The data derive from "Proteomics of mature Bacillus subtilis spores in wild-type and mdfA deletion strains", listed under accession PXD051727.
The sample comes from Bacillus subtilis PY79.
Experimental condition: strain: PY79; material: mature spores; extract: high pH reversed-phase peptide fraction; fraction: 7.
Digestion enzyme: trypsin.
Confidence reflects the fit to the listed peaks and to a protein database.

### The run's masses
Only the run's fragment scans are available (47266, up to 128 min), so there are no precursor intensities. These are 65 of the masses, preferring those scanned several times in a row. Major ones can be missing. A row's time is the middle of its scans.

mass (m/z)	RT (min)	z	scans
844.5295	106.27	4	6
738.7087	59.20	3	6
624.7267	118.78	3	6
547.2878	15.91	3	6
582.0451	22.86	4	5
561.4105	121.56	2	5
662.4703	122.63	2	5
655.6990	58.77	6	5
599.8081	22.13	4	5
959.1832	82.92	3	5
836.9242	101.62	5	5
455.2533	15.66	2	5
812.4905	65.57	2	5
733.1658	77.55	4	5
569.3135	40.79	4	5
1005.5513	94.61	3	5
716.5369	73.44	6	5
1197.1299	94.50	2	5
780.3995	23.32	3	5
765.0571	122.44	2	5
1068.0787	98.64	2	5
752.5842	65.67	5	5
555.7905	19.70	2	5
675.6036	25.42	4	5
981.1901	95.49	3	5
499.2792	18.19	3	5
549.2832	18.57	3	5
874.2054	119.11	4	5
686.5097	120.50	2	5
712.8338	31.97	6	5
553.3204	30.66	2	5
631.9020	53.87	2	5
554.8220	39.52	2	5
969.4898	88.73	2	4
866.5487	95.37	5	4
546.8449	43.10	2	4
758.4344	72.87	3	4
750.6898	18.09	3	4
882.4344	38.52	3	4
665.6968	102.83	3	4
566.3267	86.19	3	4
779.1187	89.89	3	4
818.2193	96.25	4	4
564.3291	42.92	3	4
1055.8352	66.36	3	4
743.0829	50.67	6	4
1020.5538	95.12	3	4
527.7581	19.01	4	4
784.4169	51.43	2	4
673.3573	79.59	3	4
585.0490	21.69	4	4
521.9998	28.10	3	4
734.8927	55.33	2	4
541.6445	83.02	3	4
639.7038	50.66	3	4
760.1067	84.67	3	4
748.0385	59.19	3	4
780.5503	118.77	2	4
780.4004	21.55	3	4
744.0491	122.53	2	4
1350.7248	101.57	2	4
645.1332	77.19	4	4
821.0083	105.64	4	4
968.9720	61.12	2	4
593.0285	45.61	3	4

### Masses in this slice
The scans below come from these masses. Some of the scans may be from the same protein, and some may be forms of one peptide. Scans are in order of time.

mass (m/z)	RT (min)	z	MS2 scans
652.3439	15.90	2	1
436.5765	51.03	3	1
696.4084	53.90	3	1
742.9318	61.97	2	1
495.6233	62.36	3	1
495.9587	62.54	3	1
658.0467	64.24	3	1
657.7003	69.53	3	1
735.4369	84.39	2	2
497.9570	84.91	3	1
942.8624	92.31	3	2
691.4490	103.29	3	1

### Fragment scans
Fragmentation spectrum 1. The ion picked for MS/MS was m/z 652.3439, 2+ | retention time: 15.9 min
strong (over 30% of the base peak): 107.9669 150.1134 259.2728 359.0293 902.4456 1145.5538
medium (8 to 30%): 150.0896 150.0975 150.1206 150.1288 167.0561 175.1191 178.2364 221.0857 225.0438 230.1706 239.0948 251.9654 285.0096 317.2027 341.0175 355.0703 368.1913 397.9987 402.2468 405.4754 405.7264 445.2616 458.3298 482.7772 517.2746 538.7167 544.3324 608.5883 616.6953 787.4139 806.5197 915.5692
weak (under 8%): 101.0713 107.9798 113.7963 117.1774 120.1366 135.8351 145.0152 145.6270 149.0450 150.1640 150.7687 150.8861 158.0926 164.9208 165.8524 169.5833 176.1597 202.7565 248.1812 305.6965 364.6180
Peptide matches:
1. (+229.16)-SQVQDDQVR | 0.99
Ion assignments:
b6+: 902.4456
y3+: 402.2468
b5+: 787.4139
y1+: 175.1191
cleaved tag: 230.1706
y4+: 517.2746
b2+: 445.2616
b3+: 544.3324
b1+: 317.2027
y1-NH3+: 158.0926
Imm-Q: 101.0713

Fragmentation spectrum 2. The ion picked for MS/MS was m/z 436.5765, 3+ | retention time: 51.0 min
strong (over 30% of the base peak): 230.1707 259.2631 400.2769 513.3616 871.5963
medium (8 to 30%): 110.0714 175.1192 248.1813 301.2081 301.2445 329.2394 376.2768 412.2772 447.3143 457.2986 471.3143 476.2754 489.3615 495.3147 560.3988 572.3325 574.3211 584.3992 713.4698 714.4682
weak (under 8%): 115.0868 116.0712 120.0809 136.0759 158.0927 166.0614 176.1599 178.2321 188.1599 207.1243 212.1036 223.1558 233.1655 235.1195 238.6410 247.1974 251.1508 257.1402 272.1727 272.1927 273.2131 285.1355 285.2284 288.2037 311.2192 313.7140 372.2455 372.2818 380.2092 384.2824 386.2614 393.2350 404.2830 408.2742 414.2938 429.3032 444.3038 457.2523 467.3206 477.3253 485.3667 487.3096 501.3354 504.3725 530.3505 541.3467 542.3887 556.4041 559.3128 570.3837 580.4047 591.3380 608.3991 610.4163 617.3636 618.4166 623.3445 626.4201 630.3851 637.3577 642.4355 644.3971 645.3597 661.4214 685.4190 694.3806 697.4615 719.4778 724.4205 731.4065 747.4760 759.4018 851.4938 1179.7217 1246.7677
Peptide matches:
1. (+229.16)-VM(+15.99)M(+15.99)IHFLR | 0.90
Ion assignments:
cleaved tag: 230.1707
y4+: 572.3325
Imm-H: 110.0714
y1+: 175.1192
b1+: 329.2394
b2-CH4SO+: 412.2772
b2+: 476.2754
a1+: 301.2445
y2+: 288.2037
Imm-F: 120.0809
b3-CH4SO+: 559.3128
y1-NH3+: 158.0927
y5+: 685.4190

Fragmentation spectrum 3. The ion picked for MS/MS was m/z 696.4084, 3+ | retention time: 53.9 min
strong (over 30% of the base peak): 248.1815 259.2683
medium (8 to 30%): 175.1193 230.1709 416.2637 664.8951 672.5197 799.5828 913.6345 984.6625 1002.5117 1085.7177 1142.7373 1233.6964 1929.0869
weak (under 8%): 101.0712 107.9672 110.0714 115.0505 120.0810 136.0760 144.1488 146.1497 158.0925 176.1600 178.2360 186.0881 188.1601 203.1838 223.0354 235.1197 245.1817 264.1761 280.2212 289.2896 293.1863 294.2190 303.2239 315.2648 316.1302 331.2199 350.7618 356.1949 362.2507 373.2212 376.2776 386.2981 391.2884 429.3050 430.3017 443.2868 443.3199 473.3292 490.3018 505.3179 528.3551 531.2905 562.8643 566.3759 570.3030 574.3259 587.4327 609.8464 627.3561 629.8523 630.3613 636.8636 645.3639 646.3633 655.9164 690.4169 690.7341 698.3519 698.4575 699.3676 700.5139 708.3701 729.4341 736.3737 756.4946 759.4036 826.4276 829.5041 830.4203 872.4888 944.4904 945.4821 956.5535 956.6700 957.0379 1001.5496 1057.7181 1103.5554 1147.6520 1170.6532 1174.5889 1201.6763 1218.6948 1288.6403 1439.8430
Peptide matches:
1. (+229.16)-K(+229.16)IVNATGPW(+31.99)VDQLR | 0.90
Ion assignments:
cleaved tag: 230.1709
b4+: 913.6345
b7+: 1142.7373
b5+: 984.6625
a2+: 672.5197
b3+: 799.5828
y3+: 416.2637
y1+: 175.1193
b6+: 1085.7177
y8+: 1002.5117
b2++: 350.7618
y5+: 630.3613
b1++: 294.2190
a5+: 956.6700
y11+: 1288.6403
y9+: 1103.5554
y7+: 945.4821
b1+: 587.4327
a6+: 1057.7181
b9-H2O+: 1439.8430
y4+: 531.2905
y6-H2O+: 830.4203
b3-H2O++: 391.2884
prec-NH3+++: 690.7341
b9++: 729.4341
y1-NH3+: 158.0925
Imm-Q: 101.0712
b7-H2O++: 562.8643
y10+: 1174.5889
b2+: 700.5139

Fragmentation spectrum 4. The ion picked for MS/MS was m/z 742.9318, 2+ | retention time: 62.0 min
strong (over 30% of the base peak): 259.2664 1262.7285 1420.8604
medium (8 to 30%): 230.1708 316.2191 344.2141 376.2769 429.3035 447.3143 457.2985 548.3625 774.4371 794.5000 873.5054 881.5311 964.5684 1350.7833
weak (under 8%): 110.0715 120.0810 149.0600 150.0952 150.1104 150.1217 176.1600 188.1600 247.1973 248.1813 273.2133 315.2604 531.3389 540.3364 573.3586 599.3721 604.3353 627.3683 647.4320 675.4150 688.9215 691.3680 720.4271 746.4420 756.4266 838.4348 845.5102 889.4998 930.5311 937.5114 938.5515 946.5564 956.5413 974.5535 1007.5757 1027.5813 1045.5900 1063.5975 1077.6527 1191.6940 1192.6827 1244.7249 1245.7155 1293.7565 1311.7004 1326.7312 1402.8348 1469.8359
Peptide matches:
1. (+229.16)-NLM(+15.99)SFVTAK(+229.16) | 0.99
Ion assignments:
cleaved tag: 230.1708
b1+: 344.2141
y3+: 548.3625
y7-CH4SO+: 964.5684
y1+: 376.2769
a2+: 429.3035
b6-CH4SO+: 873.5054
b2+: 457.2985
b5-CH4SO+: 774.4371
y6+: 881.5311
a1+: 316.2191
y2+: 447.3143
y5+: 794.5000
b3-CH4SO+: 540.3364
b7-CH4SO+: 974.5535
b4-CH4SO+: 627.3683
y8-CH4SO+: 1077.6527
y4+: 647.4320
b8-CH4SO+: 1045.5900
b5+: 838.4348
b6+: 937.5114
y3-NH3+: 531.3389
b3+: 604.3353
b4+: 691.3680
Imm-F: 120.0810

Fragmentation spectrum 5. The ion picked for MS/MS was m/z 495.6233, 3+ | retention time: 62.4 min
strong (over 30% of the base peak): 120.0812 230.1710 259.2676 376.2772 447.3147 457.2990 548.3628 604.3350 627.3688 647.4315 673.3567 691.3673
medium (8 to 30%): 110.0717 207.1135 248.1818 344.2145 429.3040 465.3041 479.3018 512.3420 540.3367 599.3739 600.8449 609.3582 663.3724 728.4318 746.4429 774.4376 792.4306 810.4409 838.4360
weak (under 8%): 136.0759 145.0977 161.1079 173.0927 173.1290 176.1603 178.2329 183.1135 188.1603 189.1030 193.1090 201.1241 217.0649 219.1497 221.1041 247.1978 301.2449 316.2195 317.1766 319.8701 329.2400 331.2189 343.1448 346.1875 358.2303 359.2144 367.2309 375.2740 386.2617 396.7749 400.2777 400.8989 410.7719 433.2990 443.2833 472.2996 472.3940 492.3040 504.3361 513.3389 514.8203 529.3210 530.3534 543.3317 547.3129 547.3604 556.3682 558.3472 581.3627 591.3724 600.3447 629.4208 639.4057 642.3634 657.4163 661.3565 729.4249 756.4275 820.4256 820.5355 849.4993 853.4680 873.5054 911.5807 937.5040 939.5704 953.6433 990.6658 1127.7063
The same neutral mass as scan 4, in a different charge state and at about the same time. Shared peaks include scan 4's b3+, b4+, b5+, b6+, y1+, y2+, y3+ and y4+.
Peptide matches:
1. (+229.16)-NLM(+15.99)SFVTAK(+229.16) | 0.99
Ion assignments:
y3+: 548.3628
b2+: 457.2990
y1+: 376.2772
Imm-F: 120.0812
b3+: 604.3350
b4+: 691.3673
y2+: 447.3147
b4-H2O+: 673.3567
cleaved tag: 230.1710
b4-CH4SO+: 627.3688
y4+: 647.4315
b5+: 838.4360
b1+: 344.2145
b3-CH4SO+: 540.3367
a5+: 810.4409
a4+: 663.3724
a2+: 429.3040
b5-CH4SO+: 774.4376
internal VT: 201.1241
y4-H2O+: 629.4208
b5-H2O+: 820.4256
internal TA-CO: 145.0977
a1+: 316.2195
y3-H2O+: 530.3534
b6+: 937.5040
internal VT-H2O: 183.1135
internal VT-CO: 173.1290
b6-CH4SO+: 873.5054
internal TA: 173.0927

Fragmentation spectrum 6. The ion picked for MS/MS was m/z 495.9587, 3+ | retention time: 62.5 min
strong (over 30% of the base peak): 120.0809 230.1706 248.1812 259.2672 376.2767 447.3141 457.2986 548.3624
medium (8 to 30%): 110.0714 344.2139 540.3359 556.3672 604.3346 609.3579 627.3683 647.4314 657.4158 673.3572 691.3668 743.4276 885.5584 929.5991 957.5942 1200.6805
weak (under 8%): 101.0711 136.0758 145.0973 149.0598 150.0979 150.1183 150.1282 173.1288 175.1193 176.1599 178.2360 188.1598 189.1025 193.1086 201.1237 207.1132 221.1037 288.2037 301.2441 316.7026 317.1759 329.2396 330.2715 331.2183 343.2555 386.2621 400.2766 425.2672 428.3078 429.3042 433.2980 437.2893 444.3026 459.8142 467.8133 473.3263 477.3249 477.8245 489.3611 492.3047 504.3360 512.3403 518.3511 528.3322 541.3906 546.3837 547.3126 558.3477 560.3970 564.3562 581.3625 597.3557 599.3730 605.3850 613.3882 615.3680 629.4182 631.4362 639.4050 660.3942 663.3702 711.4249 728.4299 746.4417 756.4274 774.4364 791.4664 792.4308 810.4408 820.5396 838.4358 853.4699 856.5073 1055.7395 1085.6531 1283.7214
Peptide matches:
1. (+229.16)-NLM(+15.99)SFVTAK(+229.16) as its M+1 isotope | 0.99
Ion assignments:
y1+: 376.2767
y3+: 548.3624
Imm-F: 120.0809
y2+: 447.3141
cleaved tag: 230.1706
b2+: 457.2986
b4+: 691.3668
b3+: 604.3346
y4+: 647.4314
b4-H2O+: 673.3572
b1+: 344.2139
b4-CH4SO+: 627.3683
b3-CH4SO+: 540.3359
b5+: 838.4358
a2+: 429.3042
a5+: 810.4408
b5-CH4SO+: 774.4364
a4+: 663.3702
y4-H2O+: 629.4182

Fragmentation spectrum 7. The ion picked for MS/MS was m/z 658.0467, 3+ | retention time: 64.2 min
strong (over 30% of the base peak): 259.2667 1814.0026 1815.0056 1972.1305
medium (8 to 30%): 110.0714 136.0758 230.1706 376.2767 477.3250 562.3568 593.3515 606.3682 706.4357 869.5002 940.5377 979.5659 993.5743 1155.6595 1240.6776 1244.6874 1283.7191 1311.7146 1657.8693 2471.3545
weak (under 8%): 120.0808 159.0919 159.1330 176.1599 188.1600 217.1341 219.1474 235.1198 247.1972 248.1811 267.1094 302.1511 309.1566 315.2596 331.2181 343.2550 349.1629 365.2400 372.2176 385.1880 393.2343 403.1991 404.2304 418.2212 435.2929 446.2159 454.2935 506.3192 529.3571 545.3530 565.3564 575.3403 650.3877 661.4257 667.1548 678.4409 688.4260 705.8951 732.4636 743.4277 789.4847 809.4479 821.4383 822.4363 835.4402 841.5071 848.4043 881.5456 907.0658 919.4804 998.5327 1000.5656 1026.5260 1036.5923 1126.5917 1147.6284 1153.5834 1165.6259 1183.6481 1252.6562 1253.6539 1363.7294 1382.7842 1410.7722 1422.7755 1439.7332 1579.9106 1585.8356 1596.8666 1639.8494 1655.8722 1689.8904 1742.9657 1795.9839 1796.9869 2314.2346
Peptide matches:
1. (+229.16)-YGK(+229.16)GDGFGAVWK(+229.16) | 0.99
Ion assignments:
prec+: 1972.1305
b5+: 979.5659
cleaved tag: 230.1706
b9+: 1311.7146
y2+: 562.3568
b8+: 1240.6776
y1+: 376.2767
y7+: 993.5743
Imm-Y: 136.0758
a9+: 1283.7191
a7+: 1155.6595
y11+: 1579.9106
b7+: 1183.6481
y3+: 661.4257
b10++: 705.8951
b6+: 1036.5923
y5+: 789.4847
y9+: 1165.6259
a10+: 1382.7842
b1+: 393.2343
Imm-W: 159.0919
b11+: 1596.8666
b10+: 1410.7722
y4+: 732.4636
Imm-F: 120.0808
y3++: 331.2181
a1+: 365.2400

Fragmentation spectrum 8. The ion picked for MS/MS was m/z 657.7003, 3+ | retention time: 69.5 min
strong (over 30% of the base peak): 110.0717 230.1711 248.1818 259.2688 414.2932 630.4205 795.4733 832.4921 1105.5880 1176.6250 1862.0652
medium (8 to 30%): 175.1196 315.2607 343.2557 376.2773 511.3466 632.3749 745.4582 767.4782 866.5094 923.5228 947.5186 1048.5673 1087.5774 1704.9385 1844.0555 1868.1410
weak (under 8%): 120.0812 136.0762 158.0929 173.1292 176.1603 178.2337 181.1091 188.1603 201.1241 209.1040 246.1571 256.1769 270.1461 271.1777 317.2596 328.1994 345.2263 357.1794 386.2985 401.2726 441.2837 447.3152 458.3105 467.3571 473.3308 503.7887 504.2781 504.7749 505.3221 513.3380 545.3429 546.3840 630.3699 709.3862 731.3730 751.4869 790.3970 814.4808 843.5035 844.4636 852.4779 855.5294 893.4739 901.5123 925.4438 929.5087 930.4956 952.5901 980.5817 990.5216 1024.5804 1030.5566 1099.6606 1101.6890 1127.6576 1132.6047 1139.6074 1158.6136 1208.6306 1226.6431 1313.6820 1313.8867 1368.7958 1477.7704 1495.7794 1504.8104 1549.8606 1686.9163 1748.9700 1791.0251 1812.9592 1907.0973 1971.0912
Peptide matches:
1. (+229.16)-IAPFHAGTN(+0.98)SISSIGLR | 0.99
Ion assignments:
Imm-H: 110.0717
y8+: 832.4921
b2+: 414.2932
y11+: 1105.5880
y12+: 1176.6250
b5+: 795.4733
cleaved tag: 230.1711
y9+: 947.5186
b1+: 343.2557
a5+: 767.4782
y6+: 632.3749
y1+: 175.1196
b3+: 511.3466
y10+: 1048.5673
a1+: 315.2607
b6+: 866.5094
y7+: 745.4582
y11-H2O+: 1087.5774
y12-H2O+: 1158.6136
b9+: 1139.6074
internal HA: 209.1040
y13+: 1313.6820
b10-H2O+: 1208.6306
Imm-F: 120.0812
prec+: 1971.0912
y3-NH3+: 328.1994
y5+: 545.3429
b10+: 1226.6431
y1-NH3+: 158.0929
y9-NH3+: 930.4956
y10-H2O+: 1030.5566
y3+: 345.2263
y8-H2O+: 814.4808
y4+: 458.3105
internal HA-CO: 181.1091
a2+: 386.2985
b8-H2O++: 503.7887
b13-H2O+: 1495.7794
b8+: 1024.5804
y4-NH3+: 441.2837
y9-H2O+: 929.5087
internal SI: 201.1241
y2-NH3+: 271.1777
internal SI-CO: 173.1292

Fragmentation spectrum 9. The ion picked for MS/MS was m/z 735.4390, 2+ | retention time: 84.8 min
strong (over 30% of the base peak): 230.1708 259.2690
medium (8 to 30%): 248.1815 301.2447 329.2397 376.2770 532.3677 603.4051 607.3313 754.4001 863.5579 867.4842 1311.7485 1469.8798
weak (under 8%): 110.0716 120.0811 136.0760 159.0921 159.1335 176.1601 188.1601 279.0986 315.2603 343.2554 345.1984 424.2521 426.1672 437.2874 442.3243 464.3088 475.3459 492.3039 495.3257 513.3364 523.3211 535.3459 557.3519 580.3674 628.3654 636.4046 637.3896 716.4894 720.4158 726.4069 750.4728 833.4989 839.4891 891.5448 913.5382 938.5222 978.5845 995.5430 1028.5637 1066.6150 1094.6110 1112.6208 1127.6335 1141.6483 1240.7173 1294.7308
Peptide matches:
1. (+229.16)-VYDFLAGVK(+229.16) | 0.99
Ion assignments:
cleaved tag: 230.1708
prec+: 1469.8798
b3+: 607.3313
y1+: 376.2770
b4+: 754.4001
y4+: 603.4051
y3+: 532.3677
b5+: 867.4842
b1+: 329.2397
a1+: 301.2447
y6+: 863.5579
b7+: 995.5430
b6+: 938.5222
y8+: 1141.6483
y5+: 716.4894
Imm-F: 120.0811
y2+: 475.3459
b2+: 492.3039
b8+: 1094.6110
y7+: 978.5845
a5+: 839.4891
a4+: 726.4069
Imm-Y: 136.0760
a8+: 1066.6150
a2+: 464.3088
internal YDF: 426.1672

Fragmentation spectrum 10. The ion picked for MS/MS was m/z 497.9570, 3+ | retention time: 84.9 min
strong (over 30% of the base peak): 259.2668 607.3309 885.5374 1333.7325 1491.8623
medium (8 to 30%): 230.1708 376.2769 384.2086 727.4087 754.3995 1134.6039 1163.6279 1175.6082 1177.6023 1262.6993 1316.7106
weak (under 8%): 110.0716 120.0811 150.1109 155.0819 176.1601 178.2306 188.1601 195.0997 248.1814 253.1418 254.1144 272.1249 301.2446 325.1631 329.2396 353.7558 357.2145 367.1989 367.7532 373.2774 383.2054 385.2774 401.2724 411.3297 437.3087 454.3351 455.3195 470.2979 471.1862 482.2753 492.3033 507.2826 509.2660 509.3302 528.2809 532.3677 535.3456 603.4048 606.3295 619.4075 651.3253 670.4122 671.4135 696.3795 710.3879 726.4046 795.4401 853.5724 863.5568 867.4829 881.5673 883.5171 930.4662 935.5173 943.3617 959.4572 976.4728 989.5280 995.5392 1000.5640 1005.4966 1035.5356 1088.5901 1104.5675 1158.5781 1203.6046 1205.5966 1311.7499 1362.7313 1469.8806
Peptide matches: no peptide assigned

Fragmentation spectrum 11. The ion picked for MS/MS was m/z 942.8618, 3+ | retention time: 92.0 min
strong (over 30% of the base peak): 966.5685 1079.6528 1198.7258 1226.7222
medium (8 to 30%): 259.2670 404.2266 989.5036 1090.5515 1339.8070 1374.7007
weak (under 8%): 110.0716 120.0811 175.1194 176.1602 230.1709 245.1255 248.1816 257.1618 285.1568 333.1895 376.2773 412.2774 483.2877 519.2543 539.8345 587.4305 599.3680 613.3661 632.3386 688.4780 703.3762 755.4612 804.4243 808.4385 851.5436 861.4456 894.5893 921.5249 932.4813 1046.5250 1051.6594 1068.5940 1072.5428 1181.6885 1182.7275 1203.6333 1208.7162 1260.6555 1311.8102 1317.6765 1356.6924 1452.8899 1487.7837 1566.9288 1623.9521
Peptide matches:
1. (+229.16)-K(+229.16)TYDLFIIGGGITGAGTALDAASR | 0.99
Ion assignments:
b4+: 966.5685
b6+: 1226.7222
b5+: 1079.6528
a6+: 1198.7258
b7+: 1339.8070
y4+: 404.2266
y16+: 1374.7007
y12+: 1090.5515
y11+: 989.5036
a7+: 1311.8102
y9+: 861.4456
cleaved tag: 230.1709
y17+: 1487.7837
y15+: 1317.6765
a5+: 1051.6594
Imm-F: 120.0811
b1+: 587.4305
b8+: 1452.8899
b11+: 1623.9521
b3+: 851.5436
y1+: 175.1194
y10+: 932.4813
b2+: 688.4780
y7+: 703.3762
b10+: 1566.9288
y5+: 519.2543
y8+: 804.4243
y14+: 1260.6555
y16-H2O+: 1356.6924
y12-H2O+: 1072.5428
y13+: 1203.6333
b9++: 755.4612
y6+: 632.3386
internal IGGG: 285.1568
b6-H2O+: 1208.7162
y2-NH3+: 245.1255
y3+: 333.1895

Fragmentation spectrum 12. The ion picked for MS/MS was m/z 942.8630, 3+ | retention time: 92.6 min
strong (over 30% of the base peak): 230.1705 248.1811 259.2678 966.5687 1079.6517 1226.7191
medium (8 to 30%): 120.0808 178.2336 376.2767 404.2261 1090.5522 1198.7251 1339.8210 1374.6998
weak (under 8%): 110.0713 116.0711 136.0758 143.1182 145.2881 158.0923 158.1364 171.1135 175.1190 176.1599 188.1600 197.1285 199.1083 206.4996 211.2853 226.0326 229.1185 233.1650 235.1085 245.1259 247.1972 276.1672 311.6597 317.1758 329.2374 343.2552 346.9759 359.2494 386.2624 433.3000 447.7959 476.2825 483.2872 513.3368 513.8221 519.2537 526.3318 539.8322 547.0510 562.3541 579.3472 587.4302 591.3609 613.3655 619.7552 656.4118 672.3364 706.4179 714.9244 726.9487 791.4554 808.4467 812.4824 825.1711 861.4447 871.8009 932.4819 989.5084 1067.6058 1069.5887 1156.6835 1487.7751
Same precursor as scan 11. Shared peaks include scan 11's y4+, y5+, y9+, y10+, y11+, y12+, y16+ and y17+.
Peptide matches:
1. (+229.16)-K(+229.16)TYDLFIIGGGITGAGTALDAASR | 0.99
Ion assignments:
b4+: 966.5687
b6+: 1226.7191
b5+: 1079.6517
cleaved tag: 230.1705
a6+: 1198.7251
y12+: 1090.5522
y4+: 404.2261
y16+: 1374.6998
Imm-F: 120.0808
y9+: 861.4447
y1+: 175.1190
y11+: 989.5084
Imm-Y: 136.0758
y17+: 1487.7751
b11++: 812.4824
b1+: 587.4302
y5+: 519.2537
b8++: 726.9487
y10+: 932.4819
y1-NH3+: 158.0923
y2-NH3+: 245.1259
internal IG-CO: 143.1182
internal DL: 229.1185
internal IG: 171.1135

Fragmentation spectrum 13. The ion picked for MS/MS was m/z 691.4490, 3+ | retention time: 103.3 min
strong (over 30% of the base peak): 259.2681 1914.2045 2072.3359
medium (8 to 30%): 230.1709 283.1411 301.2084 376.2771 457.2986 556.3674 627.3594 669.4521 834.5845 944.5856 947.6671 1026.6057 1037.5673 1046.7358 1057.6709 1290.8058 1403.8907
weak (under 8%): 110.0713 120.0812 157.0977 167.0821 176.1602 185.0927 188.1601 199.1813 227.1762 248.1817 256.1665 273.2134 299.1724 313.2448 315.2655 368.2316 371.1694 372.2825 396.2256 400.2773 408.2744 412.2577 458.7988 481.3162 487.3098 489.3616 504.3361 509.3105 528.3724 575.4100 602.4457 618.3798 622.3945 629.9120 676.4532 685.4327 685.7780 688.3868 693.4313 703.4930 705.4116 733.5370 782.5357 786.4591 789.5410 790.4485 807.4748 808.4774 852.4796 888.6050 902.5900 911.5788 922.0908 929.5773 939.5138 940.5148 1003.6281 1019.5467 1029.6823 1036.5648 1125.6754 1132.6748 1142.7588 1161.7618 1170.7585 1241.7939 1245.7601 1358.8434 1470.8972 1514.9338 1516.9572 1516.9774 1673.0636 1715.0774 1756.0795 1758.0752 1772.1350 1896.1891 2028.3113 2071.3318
Peptide matches:
1. (+229.16)-AVGVLIEDVLTK(+229.16)K(+229.16) | 0.99
Ion assignments:
prec+: 2072.3359
cleaved tag: 230.1709
y5+: 1046.7358
y1+: 376.2771
b5+: 669.4521
b8+: 1026.6057
y4+: 947.6671
b4+: 556.3674
y3+: 834.5845
y7+: 1290.8058
b1+: 301.2084
y8+: 1403.8907
b3+: 457.2986
y11+: 1673.0636
y6+: 1161.7618
b6+: 782.5357
y9+: 1516.9774
b2+: 400.2773
y12+: 1772.1350
b9+: 1125.6754
y2+: 733.5370
a4+: 528.3724
a1+: 273.2134
b7+: 911.5788
a2+: 372.2825
prec-NH3+++: 685.7780
internal VGV: 256.1665

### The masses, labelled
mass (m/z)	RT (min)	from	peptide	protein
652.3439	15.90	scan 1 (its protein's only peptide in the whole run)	(+229.16)-SQVQDDQVR	yitK (rests on one peptide)
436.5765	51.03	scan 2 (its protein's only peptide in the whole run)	(+229.16)-VM(+15.99)M(+15.99)IHFLR	yrrI (rests on one peptide)
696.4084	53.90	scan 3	(+229.16)-K(+229.16)IVNATGPW(+31.99)VDQLR	glpD
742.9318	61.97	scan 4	(+229.16)-NLM(+15.99)SFVTAK(+229.16)	glpD
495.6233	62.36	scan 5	(+229.16)-NLM(+15.99)SFVTAK(+229.16)	glpD
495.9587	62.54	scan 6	(+229.16)-NLM(+15.99)SFVTAK(+229.16) as its M+1 isotope	glpD
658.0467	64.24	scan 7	(+229.16)-YGK(+229.16)GDGFGAVWK(+229.16)	hit
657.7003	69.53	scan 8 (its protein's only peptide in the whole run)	(+229.16)-IAPFHAGTN(+0.98)SISSIGLR	mhqA (rests on one peptide)
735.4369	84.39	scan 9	(+229.16)-VYDFLAGVK(+229.16)	glpD
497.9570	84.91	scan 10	unassigned	-
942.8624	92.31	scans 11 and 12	(+229.16)-K(+229.16)TYDLFIIGGGITGAGTALDAASR	glpD
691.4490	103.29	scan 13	(+229.16)-AVGVLIEDVLTK(+229.16)K(+229.16)	glpD

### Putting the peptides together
- Scans 3, 4, 5, 6, 9, 11, 12 and 13: 5 peptides of Aerobic glycerol-3-phosphate dehydrogenase (glpD, P18158). These scans cover residues 21-44, 127-135, 207-219, 227-240 and 423-431 of its 555 residues.